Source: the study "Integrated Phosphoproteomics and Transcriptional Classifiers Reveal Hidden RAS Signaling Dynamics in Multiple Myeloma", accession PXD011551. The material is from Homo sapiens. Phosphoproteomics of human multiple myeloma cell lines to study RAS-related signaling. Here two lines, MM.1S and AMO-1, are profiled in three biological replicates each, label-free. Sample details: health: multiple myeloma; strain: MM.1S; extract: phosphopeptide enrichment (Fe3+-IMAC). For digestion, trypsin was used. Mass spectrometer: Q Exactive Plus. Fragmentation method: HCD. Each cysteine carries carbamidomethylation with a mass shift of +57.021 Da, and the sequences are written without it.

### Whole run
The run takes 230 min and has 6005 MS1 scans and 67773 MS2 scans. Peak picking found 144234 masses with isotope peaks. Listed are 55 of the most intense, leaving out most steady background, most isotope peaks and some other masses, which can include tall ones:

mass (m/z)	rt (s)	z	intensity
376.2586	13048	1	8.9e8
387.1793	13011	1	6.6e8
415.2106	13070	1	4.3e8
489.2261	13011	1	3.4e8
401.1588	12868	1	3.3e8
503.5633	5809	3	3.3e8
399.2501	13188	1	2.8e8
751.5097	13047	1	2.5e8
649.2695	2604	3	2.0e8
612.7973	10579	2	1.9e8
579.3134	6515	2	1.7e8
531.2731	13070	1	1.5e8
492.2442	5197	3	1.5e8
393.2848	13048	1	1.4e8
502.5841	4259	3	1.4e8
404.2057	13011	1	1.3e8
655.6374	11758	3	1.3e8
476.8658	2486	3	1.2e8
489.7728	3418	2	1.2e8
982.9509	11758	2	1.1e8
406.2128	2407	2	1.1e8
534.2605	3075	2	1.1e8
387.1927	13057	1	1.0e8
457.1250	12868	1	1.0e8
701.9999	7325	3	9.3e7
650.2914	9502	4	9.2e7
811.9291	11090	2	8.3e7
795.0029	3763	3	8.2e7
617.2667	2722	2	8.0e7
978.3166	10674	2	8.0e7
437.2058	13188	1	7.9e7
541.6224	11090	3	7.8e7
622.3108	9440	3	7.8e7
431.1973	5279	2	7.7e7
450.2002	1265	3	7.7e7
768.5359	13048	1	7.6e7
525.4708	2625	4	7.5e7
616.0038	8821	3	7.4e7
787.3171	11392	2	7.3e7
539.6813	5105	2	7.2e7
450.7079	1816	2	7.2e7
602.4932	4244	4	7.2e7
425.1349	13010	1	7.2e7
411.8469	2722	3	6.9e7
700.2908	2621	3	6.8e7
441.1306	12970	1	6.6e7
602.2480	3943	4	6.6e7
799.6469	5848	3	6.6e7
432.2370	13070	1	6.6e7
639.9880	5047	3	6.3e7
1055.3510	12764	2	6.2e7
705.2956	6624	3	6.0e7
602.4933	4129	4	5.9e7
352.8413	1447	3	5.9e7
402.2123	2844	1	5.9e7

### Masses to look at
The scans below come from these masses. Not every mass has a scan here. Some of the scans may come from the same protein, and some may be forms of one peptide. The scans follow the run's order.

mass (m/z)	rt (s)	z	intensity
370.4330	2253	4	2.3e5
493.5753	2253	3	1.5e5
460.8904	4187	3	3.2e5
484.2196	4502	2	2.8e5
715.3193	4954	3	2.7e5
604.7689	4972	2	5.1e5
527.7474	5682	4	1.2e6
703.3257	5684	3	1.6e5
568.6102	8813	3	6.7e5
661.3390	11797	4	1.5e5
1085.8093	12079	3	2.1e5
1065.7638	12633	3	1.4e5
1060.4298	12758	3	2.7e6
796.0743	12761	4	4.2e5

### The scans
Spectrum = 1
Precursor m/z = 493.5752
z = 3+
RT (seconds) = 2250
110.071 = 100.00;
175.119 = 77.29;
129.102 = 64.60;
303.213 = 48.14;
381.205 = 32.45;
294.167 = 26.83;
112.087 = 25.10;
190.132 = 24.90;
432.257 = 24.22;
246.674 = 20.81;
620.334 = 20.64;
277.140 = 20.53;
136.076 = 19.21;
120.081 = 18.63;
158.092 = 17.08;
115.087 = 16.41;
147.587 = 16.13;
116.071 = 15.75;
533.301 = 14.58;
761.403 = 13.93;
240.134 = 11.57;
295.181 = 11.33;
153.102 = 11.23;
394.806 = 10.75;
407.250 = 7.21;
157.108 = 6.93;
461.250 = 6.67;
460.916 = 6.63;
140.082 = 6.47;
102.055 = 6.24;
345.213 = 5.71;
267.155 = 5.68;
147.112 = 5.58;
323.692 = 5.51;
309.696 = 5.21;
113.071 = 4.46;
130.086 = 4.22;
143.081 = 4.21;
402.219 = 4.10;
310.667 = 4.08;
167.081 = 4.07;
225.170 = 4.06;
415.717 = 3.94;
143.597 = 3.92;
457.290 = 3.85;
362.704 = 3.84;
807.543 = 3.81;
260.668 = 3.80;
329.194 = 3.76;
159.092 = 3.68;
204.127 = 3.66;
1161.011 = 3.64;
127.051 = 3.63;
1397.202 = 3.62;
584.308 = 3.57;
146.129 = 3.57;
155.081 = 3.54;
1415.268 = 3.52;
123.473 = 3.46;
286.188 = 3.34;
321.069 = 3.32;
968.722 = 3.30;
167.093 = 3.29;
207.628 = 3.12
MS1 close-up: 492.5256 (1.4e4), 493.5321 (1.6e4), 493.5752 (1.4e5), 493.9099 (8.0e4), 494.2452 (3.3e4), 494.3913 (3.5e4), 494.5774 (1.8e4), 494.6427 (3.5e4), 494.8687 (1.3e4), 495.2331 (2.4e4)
Ion assignments: 175.119 -> y(1) +R, 303.213 -> y(2) +K, 432.257 -> y(3) +E, 533.301 -> y(4) +T, 267.155 -> y(4)++, 620.334 -> y(5) +S, 310.667 -> y(5)++, 294.167 -> b(2) +HR, 147.587 -> b(2)++, 407.250 -> b(3) +L, 204.127 -> b(3)++, 260.668 -> b(4)++ +L, 157.108 -> y(1)-H2O, 158.092 -> y(1)-NH3, 286.188 -> y(2)-NH3, 143.597 -> y(2)-NH3++, 207.628 -> y(3)-H2O++, 277.140 -> b(2)-NH3, 295.181 -> b(5)-H3PO4++, 323.692 -> b(6)-H3PO4++, 761.403 -> b(7)-H3PO4, 381.205 -> b(7)-H3PO4++, 460.916 -> parent-H3PO4+++, 102.055 -> immonium E, 110.071 -> immonium H, 112.087 -> immonium R-NH3, 461.250 -> parent-H3PO4+++ iso1
Best hit: HRLLS[Phospho]GDSTEKR
Match confidence: confident, 99%
Source protein: Microtubule-associated serine/threonine-protein kinase 2 (MAST2, Q6P0Q8)

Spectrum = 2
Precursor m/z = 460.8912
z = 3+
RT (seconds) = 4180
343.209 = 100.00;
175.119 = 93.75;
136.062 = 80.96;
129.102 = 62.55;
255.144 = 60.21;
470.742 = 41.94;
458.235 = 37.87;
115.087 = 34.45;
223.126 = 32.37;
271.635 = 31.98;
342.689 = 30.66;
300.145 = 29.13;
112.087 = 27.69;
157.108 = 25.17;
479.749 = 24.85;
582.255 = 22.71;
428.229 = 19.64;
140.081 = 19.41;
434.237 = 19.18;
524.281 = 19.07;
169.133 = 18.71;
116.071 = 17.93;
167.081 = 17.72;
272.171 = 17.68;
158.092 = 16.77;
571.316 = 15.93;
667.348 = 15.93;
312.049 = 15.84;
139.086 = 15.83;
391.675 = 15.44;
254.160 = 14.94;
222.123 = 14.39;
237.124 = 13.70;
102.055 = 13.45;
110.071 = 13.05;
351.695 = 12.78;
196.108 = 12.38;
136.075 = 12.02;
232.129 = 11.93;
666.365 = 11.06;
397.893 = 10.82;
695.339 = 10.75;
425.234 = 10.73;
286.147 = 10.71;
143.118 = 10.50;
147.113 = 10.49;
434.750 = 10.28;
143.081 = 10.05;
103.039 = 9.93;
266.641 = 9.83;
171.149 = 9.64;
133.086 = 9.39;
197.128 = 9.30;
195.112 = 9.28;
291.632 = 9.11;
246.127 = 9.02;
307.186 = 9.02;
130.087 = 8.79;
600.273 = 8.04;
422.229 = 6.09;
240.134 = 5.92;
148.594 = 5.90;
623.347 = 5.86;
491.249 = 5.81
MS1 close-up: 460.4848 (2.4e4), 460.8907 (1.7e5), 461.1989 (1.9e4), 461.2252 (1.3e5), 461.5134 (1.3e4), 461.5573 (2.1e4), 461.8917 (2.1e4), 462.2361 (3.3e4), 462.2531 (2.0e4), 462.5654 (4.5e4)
Ion assignments: 175.119 -> y(1) +R, 272.171 -> y(2) +P, 343.209 -> y(3) +A, 458.235 -> y(4) +D, 571.316 -> y(5) +L, 157.108 -> b(2)++ +RR, 237.124 -> b(3)++ +C, 158.092 -> y(1)-NH3, 254.160 -> y(2)-H2O, 255.144 -> y(2)-NH3, 148.594 -> b(2)-NH3++, 271.635 -> b(4)-H3PO4++, 300.145 -> b(5)-H3PO4++, 470.742 -> b(8)-H3PO4++, 428.229 -> parent-H3PO4+++, 112.087 -> immonium R-NH3
Best hit: RRCS[Phospho]GLLDAPR
Match confidence: confident, 99%
Source protein: Microtubule-associated serine/threonine-protein kinase 2 (MAST2, Q6P0Q8)

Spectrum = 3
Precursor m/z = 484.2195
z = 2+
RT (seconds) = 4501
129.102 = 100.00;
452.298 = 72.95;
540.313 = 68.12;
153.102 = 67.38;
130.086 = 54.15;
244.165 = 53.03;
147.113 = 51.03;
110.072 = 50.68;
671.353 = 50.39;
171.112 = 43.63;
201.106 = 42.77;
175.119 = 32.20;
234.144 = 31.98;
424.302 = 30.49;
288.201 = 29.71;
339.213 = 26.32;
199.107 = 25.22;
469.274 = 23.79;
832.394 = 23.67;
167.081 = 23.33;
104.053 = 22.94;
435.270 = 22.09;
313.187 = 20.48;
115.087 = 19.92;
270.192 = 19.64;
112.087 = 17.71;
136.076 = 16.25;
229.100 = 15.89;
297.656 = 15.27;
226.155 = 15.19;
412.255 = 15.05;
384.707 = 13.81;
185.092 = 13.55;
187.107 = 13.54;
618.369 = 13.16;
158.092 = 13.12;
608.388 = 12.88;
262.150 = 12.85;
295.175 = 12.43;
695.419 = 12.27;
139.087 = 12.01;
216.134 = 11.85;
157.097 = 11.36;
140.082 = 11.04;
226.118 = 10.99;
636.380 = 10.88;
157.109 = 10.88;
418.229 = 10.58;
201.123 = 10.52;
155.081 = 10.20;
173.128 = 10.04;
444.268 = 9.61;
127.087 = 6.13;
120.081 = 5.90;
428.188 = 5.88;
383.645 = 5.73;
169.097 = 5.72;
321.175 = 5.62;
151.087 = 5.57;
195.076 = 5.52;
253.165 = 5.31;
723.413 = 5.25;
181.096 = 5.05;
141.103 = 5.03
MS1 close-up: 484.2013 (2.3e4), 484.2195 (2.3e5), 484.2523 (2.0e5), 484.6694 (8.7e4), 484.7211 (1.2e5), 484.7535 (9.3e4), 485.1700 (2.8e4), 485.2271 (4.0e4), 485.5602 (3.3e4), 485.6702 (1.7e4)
Ion assignments: 147.113 -> y(1) +K, 244.165 -> y(2) +P, 199.107 -> b(2) +TP, 129.102 -> y(1)-H2O, 130.086 -> y(1)-NH3, 226.155 -> y(2)-H2O, 313.187 -> y(3)-H3PO4, 412.255 -> y(4)-H3PO4, 469.274 -> y(5)-H3PO4, 540.313 -> y(6)-H3PO4, 671.353 -> y(7)-H3PO4, 384.707 -> y(8)-H3PO4++, 181.096 -> b(2)-H2O, 171.112 -> a(2), 104.053 -> immonium M
Best hit: TPMAGVS[Phospho]PK
Match confidence: confident, 99%
Source protein: Zinc finger protein 814 (ZNF814, B7Z6K7) (or a close relative)

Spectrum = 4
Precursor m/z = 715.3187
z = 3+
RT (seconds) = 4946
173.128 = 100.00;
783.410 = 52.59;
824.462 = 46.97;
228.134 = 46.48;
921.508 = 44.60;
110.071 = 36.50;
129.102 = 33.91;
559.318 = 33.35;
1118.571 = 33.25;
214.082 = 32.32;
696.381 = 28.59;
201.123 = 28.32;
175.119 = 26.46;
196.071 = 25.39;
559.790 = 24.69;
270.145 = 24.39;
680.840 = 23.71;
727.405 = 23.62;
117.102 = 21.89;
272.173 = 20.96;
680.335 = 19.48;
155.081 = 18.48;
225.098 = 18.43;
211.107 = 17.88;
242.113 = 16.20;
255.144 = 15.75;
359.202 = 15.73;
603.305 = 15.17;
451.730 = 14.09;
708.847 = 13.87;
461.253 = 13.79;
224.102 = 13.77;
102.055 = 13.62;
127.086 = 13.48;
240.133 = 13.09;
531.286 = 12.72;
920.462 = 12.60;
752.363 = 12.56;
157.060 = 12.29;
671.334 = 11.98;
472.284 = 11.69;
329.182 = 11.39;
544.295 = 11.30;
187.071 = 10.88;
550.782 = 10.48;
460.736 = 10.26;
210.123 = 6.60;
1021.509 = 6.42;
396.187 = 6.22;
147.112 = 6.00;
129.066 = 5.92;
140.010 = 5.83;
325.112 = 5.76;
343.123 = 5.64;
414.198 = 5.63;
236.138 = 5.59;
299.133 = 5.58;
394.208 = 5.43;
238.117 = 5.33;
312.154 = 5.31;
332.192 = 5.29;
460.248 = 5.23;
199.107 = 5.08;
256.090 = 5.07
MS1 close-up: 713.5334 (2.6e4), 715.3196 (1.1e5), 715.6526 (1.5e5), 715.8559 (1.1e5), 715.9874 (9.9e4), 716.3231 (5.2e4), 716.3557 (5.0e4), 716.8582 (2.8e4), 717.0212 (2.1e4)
Ion assignments: 175.119 -> y(1) +R, 272.173 -> y(2) +P, 359.202 -> y(3) +S, 472.284 -> y(4) +L, 559.318 -> y(5) +S, 696.381 -> y(6) +H, 783.410 -> y(7) +S, 920.462 -> y(8) +H, 460.736 -> y(8)++, 1021.509 -> y(9) +T, 1118.571 -> y(10) +P, 559.790 -> y(10)++, 603.305 -> y(11)++ +S, 680.335 -> y(13)++ +PG, 708.847 -> y(14)++ +G, 752.363 -> y(15)++ +S, 201.123 -> b(2) +SL, 255.144 -> y(2)-NH3, 228.134 -> y(4)-NH3++, 451.730 -> y(8)-H2O++, 550.782 -> y(10)-H2O++, 671.334 -> y(13)-H2O++, 270.145 -> b(3)-H3PO4, 414.198 -> b(5)-H3PO4, 173.128 -> a(2), 127.086 -> internal GP-CO, 155.081 -> internal GP, 187.071 -> internal GE, 199.107 -> internal PT, 224.102 -> internal SGP-H2O, 225.098 -> internal HS, 242.113 -> internal SGP, 299.133 -> internal SGPG, 102.055 -> immonium E, 110.071 -> immonium H, 680.840 -> y(13)++ iso1
Best hit: SLS[Phospho]SGESGPGSPTHSHSLSPR
Match confidence: leaning, 65%
Alternatives: SLSS[Phospho]GESGPGSPTHSHSLSPR, doubtful, 30%
Positional isomers that this scan does not fully resolve.
Source protein: Microtubule-associated serine/threonine-protein kinase 2 (MAST2, Q6P0Q8)

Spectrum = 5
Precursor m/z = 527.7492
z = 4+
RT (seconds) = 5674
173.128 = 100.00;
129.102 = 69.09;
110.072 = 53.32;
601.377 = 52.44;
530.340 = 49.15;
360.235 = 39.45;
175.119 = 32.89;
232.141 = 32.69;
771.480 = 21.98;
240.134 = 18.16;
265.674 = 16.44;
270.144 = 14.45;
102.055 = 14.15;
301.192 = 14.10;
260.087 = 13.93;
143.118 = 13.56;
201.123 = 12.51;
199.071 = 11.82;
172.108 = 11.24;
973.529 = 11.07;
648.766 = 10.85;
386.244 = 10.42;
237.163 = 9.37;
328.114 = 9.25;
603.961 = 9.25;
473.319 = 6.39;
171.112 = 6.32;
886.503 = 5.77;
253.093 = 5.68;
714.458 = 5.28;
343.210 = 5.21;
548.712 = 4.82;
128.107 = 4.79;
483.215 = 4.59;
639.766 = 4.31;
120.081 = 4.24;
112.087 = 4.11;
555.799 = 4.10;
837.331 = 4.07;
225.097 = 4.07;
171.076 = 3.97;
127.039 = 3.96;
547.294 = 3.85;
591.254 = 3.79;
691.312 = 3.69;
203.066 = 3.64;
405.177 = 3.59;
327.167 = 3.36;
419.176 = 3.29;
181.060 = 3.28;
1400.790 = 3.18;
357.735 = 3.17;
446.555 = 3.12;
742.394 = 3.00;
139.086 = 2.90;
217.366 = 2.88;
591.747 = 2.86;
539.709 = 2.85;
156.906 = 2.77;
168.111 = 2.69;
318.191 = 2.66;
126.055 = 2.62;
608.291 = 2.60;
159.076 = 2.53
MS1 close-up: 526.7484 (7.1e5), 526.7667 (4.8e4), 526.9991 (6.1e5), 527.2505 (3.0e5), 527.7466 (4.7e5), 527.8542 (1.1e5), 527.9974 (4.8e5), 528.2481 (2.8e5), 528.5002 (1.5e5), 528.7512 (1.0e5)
Ion assignments: 175.119 -> y(1) +R, 232.141 -> y(2) +G, 360.235 -> y(3) +K, 473.319 -> y(4) +L, 237.163 -> y(4)++, 530.340 -> y(5) +G, 265.674 -> y(5)++, 601.377 -> y(6) +A, 301.192 -> y(6)++, 714.458 -> y(7) +L, 357.735 -> y(7)++, 771.480 -> y(8) +G, 386.244 -> y(8)++, 886.503 -> y(9) +D, 555.799 -> y(11)++ +HS, 201.123 -> b(2) +SL, 343.210 -> y(3)-NH3, 172.108 -> y(3)-NH3++, 547.294 -> y(11)-NH3++, 270.144 -> b(3)-H3PO4, 648.766 -> b(12)-H3PO4++, 173.128 -> a(2), 143.118 -> internal GL-CO, 171.112 -> internal GL, 203.066 -> internal SD, 225.097 -> internal HS, 253.093 -> internal DH, 260.087 -> internal SDG, 102.055 -> immonium E, 110.072 -> immonium H, 112.087 -> immonium R-NH3
Best hit: SLS[Phospho]EEKEDHSDGLAGLKGR
Match confidence: fairly confident, 95%
Source protein: Microtubule-associated serine/threonine-protein kinase 2 (MAST2, Q6P0Q8)

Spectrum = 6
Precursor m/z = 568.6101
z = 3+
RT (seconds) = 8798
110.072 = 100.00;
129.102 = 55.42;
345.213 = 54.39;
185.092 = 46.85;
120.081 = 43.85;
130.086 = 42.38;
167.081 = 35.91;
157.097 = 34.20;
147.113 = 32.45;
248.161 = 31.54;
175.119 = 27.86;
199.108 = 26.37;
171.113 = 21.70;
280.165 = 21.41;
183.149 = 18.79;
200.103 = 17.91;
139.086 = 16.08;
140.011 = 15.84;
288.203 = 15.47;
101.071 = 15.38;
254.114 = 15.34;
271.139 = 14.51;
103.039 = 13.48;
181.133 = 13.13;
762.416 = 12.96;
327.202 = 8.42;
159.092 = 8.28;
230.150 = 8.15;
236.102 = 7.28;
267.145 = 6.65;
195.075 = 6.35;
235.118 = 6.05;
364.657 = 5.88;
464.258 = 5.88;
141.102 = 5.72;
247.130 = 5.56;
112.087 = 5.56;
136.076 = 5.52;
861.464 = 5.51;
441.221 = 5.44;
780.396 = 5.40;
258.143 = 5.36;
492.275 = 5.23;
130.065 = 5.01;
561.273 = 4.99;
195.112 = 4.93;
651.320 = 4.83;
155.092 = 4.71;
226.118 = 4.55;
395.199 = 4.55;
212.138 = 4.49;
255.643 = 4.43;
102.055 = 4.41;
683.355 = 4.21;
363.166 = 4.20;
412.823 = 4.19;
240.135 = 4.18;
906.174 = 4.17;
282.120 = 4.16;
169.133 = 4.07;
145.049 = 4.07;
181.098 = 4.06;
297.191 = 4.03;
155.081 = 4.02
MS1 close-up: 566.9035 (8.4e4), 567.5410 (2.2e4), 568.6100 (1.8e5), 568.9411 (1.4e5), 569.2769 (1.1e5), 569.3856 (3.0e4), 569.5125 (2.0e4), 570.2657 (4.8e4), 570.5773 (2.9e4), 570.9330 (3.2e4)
Ion assignments: 147.113 -> y(1) +K, 248.161 -> y(2) +T, 345.213 -> y(3) +P, 762.416 -> y(7), 185.092 -> b(2) +SP, 129.102 -> y(1)-H2O, 130.086 -> y(1)-NH3, 230.150 -> y(2)-H2O, 327.202 -> y(3)-H2O, 167.081 -> b(2)-H2O, 254.114 -> b(3)-H3PO4, 157.097 -> a(2), 171.113 -> internal VA, 181.098 -> internal PT-H2O, 199.108 -> internal PT, 200.103 -> internal AQ, 240.135 -> internal LSG-H2O, 258.143 -> internal LSG, 271.139 -> internal AQA, 282.120 -> internal SGH, 101.071 -> immonium Q, 110.072 -> immonium H, 120.081 -> immonium F
Best hit: SPS[Phospho]PLSGHVAQAFPTK
Match confidence: leaning, 75%
Alternatives: S[Phospho]PSPLSGHVAQAFPTK, doubtful, 10%; SPSPLS[Phospho]GHVAQAFPTK, doubtful, 10%
Positional isomers that this scan does not fully resolve.
Source protein: Microtubule-associated serine/threonine-protein kinase 2 (MAST2, Q6P0Q8)

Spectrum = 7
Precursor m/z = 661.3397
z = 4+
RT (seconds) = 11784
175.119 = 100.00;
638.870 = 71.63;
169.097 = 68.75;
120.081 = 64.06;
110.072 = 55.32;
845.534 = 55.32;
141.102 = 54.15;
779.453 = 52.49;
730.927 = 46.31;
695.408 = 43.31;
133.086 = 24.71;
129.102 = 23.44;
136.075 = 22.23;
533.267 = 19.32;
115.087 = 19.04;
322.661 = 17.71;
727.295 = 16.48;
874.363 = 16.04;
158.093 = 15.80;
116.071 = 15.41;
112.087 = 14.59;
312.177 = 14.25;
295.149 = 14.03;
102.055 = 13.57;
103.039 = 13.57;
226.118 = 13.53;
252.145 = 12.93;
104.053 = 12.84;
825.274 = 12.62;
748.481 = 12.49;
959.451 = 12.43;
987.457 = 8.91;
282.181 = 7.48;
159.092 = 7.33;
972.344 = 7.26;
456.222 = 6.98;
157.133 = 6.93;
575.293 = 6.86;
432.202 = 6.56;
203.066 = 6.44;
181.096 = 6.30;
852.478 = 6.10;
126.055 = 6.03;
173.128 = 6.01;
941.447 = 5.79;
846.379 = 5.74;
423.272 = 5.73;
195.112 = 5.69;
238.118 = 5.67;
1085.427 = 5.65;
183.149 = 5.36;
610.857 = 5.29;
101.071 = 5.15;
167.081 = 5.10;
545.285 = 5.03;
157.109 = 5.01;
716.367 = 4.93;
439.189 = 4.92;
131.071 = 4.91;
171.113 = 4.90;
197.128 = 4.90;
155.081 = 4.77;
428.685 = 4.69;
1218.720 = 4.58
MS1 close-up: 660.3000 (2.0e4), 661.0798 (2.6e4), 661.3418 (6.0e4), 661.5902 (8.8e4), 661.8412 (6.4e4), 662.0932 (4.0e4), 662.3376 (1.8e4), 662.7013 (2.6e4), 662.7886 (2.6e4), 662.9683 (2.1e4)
Ion assignments: 175.119 -> y(1) +R, 312.177 -> y(2) +H, 748.481 -> y(6), 845.534 -> y(7) +P, 423.272 -> y(7)++, 638.870 -> y(11)++, 695.408 -> y(12)++ +L, 730.927 -> y(13)++ +A, 779.453 -> y(14)++ +P, 203.066 -> b(2) +DS, 825.274 -> b(7), 972.344 -> b(8) +F, 1085.427 -> b(9) +L, 157.109 -> y(1)-H2O, 158.093 -> y(1)-NH3, 295.149 -> y(2)-NH3, 727.295 -> b(7)-H3PO4, 874.363 -> b(8)-H3PO4, 987.457 -> b(9)-H3PO4, 141.102 -> internal PA-CO, 169.097 -> internal PA, 171.113 -> internal LG, 195.112 -> internal PP, 282.181 -> internal LPA, 432.202 -> internal GSMR, 456.222 -> internal PSRD, 716.367 -> internal PSRDFL, 104.053 -> immonium M, 110.072 -> immonium H, 112.087 -> immonium R-NH3, 120.081 -> immonium F
Best hit: DSS[Phospho]PSRDFLPALGSMRPPIIIHR
Match confidence: leaning, 70%
Alternatives: DSSPS[Phospho]RDFLPALGSMRPPIIIHR, doubtful, 25%
Positional isomers that this scan does not fully resolve.
Source protein: Microtubule-associated serine/threonine-protein kinase 2 (MAST2, Q6P0Q8)

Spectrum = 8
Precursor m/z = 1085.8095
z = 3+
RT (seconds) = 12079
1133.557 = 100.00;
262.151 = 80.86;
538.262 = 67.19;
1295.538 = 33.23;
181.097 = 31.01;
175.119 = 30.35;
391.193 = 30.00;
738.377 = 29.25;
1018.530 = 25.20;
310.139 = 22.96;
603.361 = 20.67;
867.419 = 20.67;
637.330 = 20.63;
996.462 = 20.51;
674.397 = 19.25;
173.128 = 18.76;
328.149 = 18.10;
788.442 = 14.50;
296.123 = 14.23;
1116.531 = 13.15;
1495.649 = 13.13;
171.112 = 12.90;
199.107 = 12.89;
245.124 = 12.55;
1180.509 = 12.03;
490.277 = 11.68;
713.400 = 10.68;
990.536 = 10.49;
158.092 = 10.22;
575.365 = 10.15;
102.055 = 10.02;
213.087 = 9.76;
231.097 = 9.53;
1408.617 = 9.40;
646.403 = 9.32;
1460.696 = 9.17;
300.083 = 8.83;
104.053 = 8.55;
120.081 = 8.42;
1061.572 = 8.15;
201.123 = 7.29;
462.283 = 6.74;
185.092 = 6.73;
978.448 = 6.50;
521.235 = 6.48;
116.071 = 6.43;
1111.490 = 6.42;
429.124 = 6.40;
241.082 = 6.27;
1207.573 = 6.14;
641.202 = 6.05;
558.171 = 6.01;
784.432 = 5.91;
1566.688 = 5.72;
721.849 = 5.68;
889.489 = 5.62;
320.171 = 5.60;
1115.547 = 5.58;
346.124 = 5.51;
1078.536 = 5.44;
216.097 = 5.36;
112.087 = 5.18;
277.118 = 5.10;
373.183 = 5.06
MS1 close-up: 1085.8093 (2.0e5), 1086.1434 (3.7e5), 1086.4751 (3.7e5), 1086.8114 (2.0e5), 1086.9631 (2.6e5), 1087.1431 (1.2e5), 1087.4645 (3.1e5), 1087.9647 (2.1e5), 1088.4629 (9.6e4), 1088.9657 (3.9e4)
Ion assignments: 175.119 -> y(1) +R, 262.151 -> y(2) +S, 391.193 -> y(3) +E, 538.262 -> y(4) +F, 637.330 -> y(5) +V, 738.377 -> y(6) +T, 867.419 -> y(7) +E, 996.462 -> y(8) +E, 1111.490 -> y(9) +D, 320.171 -> b(2) +RY, 490.277 -> b(4) +GL, 603.361 -> b(5) +L, 674.397 -> b(6) +A, 788.442 -> b(7) +N, 889.489 -> b(8) +T, 1018.530 -> b(9) +E, 1133.557 -> b(10) +D, 1460.696 -> b(13) +PTE, 158.092 -> y(1)-NH3, 245.124 -> y(2)-NH3, 373.183 -> y(3)-H2O, 521.235 -> y(4)-NH3, 978.448 -> y(8)-H2O, 1180.509 -> y(10)-H3PO4, 1295.538 -> y(11)-H3PO4, 1408.617 -> y(12)-H3PO4, 1495.649 -> y(13)-H3PO4, 1566.688 -> y(14)-H3PO4, 1115.547 -> b(10)-H2O, 1116.531 -> b(10)-NH3, 721.849 -> b(13)-H2O++, 462.283 -> a(4), 575.365 -> a(5), 646.403 -> a(6), 990.536 -> a(9), 171.112 -> internal GL, 173.128 -> internal SL-CO, 181.097 -> internal PT-H2O, 185.092 -> internal DP-CO, 199.107 -> internal PT, 201.123 -> internal SL, 213.087 -> internal DP, 216.097 -> internal NT, 231.097 -> internal TE, 277.118 -> internal FE, 310.139 -> internal PTE-H2O, 328.149 -> internal PTE, 346.124 -> internal TED, 102.055 -> immonium E, 104.053 -> immonium M, 112.087 -> immonium R-NH3, 120.081 -> immonium F
Best hit: RYGLLANTEDPTEMASLDS[Phospho]DEETVFESR
Match confidence: confident, 99%
Source protein: Protein FAM174C (FAM174C, Q9BVV8)

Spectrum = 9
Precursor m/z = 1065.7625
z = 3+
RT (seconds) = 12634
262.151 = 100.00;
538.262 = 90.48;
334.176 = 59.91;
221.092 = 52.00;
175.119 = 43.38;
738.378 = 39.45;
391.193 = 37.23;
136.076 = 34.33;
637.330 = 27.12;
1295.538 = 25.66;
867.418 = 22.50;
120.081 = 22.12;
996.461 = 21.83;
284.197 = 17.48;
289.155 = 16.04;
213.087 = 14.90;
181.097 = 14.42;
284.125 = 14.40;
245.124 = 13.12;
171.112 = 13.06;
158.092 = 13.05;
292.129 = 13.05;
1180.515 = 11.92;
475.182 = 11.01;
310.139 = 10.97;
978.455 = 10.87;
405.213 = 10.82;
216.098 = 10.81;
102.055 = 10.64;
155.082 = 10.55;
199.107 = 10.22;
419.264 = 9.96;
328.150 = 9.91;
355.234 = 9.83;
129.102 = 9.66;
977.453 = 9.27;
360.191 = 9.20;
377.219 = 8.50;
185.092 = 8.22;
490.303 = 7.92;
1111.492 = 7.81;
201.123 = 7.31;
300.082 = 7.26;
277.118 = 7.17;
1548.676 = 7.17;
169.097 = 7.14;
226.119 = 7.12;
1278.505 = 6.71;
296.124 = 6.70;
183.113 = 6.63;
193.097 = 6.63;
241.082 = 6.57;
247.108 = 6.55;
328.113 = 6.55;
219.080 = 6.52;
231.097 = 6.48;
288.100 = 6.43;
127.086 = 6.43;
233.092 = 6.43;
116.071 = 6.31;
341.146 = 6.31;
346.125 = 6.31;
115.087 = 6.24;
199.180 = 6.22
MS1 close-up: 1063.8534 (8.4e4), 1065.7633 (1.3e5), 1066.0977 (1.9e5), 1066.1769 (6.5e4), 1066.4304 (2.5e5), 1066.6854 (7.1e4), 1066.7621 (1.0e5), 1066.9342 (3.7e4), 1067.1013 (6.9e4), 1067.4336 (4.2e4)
Against scan 8, this peptide measures about 60.14 Da lighter. Recurring here: that scan's y(2), y(3), y(4), y(5), y(6), y(7), y(8) and y(9).
Ion assignments: 175.119 -> y(1) +R, 262.151 -> y(2) +S, 391.193 -> y(3) +E, 538.262 -> y(4) +F, 637.330 -> y(5) +V, 738.378 -> y(6) +T, 867.418 -> y(7) +E, 996.461 -> y(8) +E, 1111.492 -> y(9) +D, 221.092 -> b(2) +YG, 334.176 -> b(3) +L, 977.453 -> b(9), 158.092 -> y(1)-NH3, 245.124 -> y(2)-NH3, 978.455 -> y(8)-H2O, 1180.515 -> y(10)-H3PO4, 1295.538 -> y(11)-H3PO4, 193.097 -> a(2), 171.112 -> internal GL, 181.097 -> internal PT-H2O, 183.113 -> internal TV-H2O, 185.092 -> internal DP-CO, 199.107 -> internal PT, 201.123 -> internal TV, 213.087 -> internal DP, 216.098 -> internal NT, 219.080 -> internal M[Oxidation]A, 231.097 -> internal TE, 277.118 -> internal FE, 284.197 -> internal GLL, 310.139 -> internal PTE-H2O, 328.113 -> internal TED-H2O, 328.150 -> internal PTE, 346.125 -> internal TED, 355.234 -> internal GLLA, 475.182 -> internal PTEM[Oxidation], 102.055 -> immonium E, 120.081 -> immonium F, 136.076 -> immonium Y
Best hit: YGLLANTEDPTEM[Oxidation]AS[Phospho]LDS[Phospho]DEETVFESR
Match confidence: leaning, 80%
Alternatives: YGLLANTEDPT[Phospho]EM[Oxidation]ASLDS[Phospho]DEETVFESR, doubtful, 15%
Positional isomers that this scan does not fully resolve.
Source protein: Protein FAM174C (FAM174C, Q9BVV8)

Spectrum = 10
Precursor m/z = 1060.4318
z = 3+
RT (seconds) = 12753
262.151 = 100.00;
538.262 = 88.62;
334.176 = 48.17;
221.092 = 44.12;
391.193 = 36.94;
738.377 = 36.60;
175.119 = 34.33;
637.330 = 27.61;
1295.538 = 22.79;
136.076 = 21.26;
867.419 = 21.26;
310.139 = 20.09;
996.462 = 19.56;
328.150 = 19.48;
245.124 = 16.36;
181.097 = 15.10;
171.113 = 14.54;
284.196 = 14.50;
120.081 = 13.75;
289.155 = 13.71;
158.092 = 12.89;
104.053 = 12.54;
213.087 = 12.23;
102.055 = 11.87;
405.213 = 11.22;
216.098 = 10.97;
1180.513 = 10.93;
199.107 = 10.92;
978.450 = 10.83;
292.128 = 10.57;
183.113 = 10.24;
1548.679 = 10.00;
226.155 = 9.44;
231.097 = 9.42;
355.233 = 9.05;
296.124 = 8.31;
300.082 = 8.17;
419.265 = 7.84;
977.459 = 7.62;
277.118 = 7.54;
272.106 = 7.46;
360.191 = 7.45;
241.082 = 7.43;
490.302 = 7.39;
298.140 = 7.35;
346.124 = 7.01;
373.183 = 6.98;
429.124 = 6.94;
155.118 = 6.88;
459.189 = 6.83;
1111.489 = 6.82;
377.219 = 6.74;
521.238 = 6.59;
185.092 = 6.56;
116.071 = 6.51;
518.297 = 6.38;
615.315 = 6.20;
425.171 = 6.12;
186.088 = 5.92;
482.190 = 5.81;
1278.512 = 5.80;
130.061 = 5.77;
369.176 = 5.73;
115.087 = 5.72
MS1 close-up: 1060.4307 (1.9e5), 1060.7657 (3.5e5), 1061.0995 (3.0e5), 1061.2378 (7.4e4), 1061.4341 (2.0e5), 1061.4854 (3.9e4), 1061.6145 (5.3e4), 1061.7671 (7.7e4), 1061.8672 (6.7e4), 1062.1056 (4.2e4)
Compared with scan 8, this peptide measures about 76.13 Da lighter. Shared peaks include scan 8's y(2), y(3), y(4), y(5), y(6), y(7), y(8) and y(9).
Ion assignments: 175.119 -> y(1) +R, 262.151 -> y(2) +S, 391.193 -> y(3) +E, 538.262 -> y(4) +F, 637.330 -> y(5) +V, 738.377 -> y(6) +T, 867.419 -> y(7) +E, 996.462 -> y(8) +E, 1111.489 -> y(9) +D, 221.092 -> b(2) +YG, 334.176 -> b(3) +L, 518.297 -> b(5) +LA, 977.459 -> b(9), 158.092 -> y(1)-NH3, 245.124 -> y(2)-NH3, 373.183 -> y(3)-H2O, 521.238 -> y(4)-NH3, 978.450 -> y(8)-H2O, 1180.513 -> y(10)-H3PO4, 1295.538 -> y(11)-H3PO4, 615.315 -> b(6)-NH3, 490.302 -> a(5), 171.113 -> internal GL, 181.097 -> internal PT-H2O, 185.092 -> internal DP-CO, 186.088 -> internal AN, 199.107 -> internal PT, 213.087 -> internal DP, 216.098 -> internal NT, 231.097 -> internal TE, 277.118 -> internal FE, 284.196 -> internal GLL, 310.139 -> internal PTE-H2O, 328.150 -> internal PTE, 346.124 -> internal TED, 355.233 -> internal GLLA, 459.189 -> internal PTEM, 102.055 -> immonium E, 104.053 -> immonium M, 120.081 -> immonium F, 136.076 -> immonium Y
Best hit: YGLLANTEDPTEMAS[Phospho]LDS[Phospho]DEETVFESR
Match confidence: leaning, 80%
Alternatives: YGLLANTEDPT[Phospho]EMASLDS[Phospho]DEETVFESR, doubtful, 15%
Positional isomers that this scan does not fully resolve.
Source protein: Protein FAM174C (FAM174C, Q9BVV8)

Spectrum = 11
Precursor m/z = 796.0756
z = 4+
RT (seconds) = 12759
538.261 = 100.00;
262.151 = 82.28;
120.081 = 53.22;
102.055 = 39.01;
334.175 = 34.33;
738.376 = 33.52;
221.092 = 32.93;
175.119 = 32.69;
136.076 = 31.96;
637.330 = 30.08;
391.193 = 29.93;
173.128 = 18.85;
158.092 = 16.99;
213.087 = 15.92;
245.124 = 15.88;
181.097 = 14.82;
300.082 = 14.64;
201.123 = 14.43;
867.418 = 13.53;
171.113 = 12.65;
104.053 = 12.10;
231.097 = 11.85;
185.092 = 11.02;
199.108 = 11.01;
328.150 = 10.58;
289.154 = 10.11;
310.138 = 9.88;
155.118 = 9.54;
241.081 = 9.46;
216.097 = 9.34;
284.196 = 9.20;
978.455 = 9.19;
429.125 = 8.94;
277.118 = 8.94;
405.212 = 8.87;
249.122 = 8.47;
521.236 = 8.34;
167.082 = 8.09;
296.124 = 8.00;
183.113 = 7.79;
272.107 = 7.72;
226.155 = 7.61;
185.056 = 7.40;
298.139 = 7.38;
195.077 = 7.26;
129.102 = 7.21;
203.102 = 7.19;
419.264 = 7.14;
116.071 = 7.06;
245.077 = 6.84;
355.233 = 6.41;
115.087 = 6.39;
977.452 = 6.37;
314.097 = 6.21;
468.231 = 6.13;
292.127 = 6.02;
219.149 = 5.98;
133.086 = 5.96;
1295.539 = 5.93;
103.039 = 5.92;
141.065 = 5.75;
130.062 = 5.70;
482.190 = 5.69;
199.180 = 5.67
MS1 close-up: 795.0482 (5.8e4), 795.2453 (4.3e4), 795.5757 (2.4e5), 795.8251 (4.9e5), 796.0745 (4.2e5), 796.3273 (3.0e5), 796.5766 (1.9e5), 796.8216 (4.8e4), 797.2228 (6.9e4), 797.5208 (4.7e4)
Ion assignments: 175.119 -> y(1) +R, 262.151 -> y(2) +S, 391.193 -> y(3) +E, 538.261 -> y(4) +F, 637.330 -> y(5) +V, 738.376 -> y(6) +T, 867.418 -> y(7) +E, 221.092 -> b(2) +YG, 334.175 -> b(3) +L, 977.452 -> b(9), 158.092 -> y(1)-NH3, 245.124 -> y(2)-NH3, 521.236 -> y(4)-NH3, 978.455 -> y(8)-H2O, 1295.539 -> y(11)-H3PO4, 171.113 -> internal GL, 173.128 -> internal TV-CO, 181.097 -> internal PT-H2O, 183.113 -> internal TV-H2O, 185.092 -> internal DP-CO, 199.108 -> internal PT, 201.123 -> internal TV, 203.102 -> internal TE-CO, 213.087 -> internal DP, 216.097 -> internal NT, 231.097 -> internal TE, 245.077 -> internal ED, 249.122 -> internal FE-CO, 277.118 -> internal FE, 284.196 -> internal GLL, 310.138 -> internal PTE-H2O, 328.150 -> internal PTE, 355.233 -> internal GLLA, 102.055 -> immonium E, 104.053 -> immonium M, 120.081 -> immonium F, 136.076 -> immonium Y
Best hit: YGLLANTEDPTEMAS[Phospho]LDS[Phospho]DEETVFESR as its M+2 isotope
Match confidence: tentative, 45%
Alternatives: YGLLANTEDPT[Phospho]EMASLDS[Phospho]DEETVFESR as its M+2 isotope, doubtful, 25%; YGLLANTEDPT[Phospho]EMAS[Phospho]LDSDEETVFESR as its M+2 isotope, doubtful, 10%
Positional isomers that this scan does not fully resolve.
Source protein: Protein FAM174C (FAM174C, Q9BVV8)

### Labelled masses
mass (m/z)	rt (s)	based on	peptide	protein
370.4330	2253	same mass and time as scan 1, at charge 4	HRLLS[Phospho]GDSTEKR	MAST2
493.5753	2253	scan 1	HRLLS[Phospho]GDSTEKR	MAST2
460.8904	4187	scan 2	RRCS[Phospho]GLLDAPR	MAST2
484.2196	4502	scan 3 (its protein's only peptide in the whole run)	TPMAGVS[Phospho]PK	ZNF814 (or a close relative) (rests on one peptide)
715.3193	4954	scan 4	SLS[Phospho]SGESGPGSPTHSHSLSPR (site uncertain)	MAST2
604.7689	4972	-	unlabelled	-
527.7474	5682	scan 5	SLS[Phospho]EEKEDHSDGLAGLKGR	MAST2
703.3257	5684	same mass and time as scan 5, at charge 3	SLS[Phospho]EEKEDHSDGLAGLKGR	MAST2
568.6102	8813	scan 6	SPS[Phospho]PLSGHVAQAFPTK (site uncertain)	MAST2
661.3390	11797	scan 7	DSS[Phospho]PSRDFLPALGSMRPPIIIHR (site uncertain)	MAST2
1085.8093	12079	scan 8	RYGLLANTEDPTEMASLDS[Phospho]DEETVFESR	FAM174C
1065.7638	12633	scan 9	YGLLANTEDPTEM[Oxidation]AS[Phospho]LDS[Phospho]DEETVFESR (site uncertain)	FAM174C
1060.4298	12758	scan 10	YGLLANTEDPTEMAS[Phospho]LDS[Phospho]DEETVFESR (site uncertain)	FAM174C
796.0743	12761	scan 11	YGLLANTEDPTEMAS[Phospho]LDS[Phospho]DEETVFESR as its M+2 isotope (site uncertain)	FAM174C

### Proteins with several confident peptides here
- Scans 1, 2, 4, 5, 6 and 7: 6 peptides of Microtubule-associated serine/threonine-protein kinase 2 (MAST2, Q6P0Q8). These scans cover residues 874-892, 928-938, 1028-1039, 1087-1109, 1254-1274 and 1362-1377 of its 1798 residues.
- Scans 8, 9, 10 and 11: 2 peptides of Protein FAM174C (FAM174C, Q9BVV8). These scans cover residues 102-129 of its 132 residues.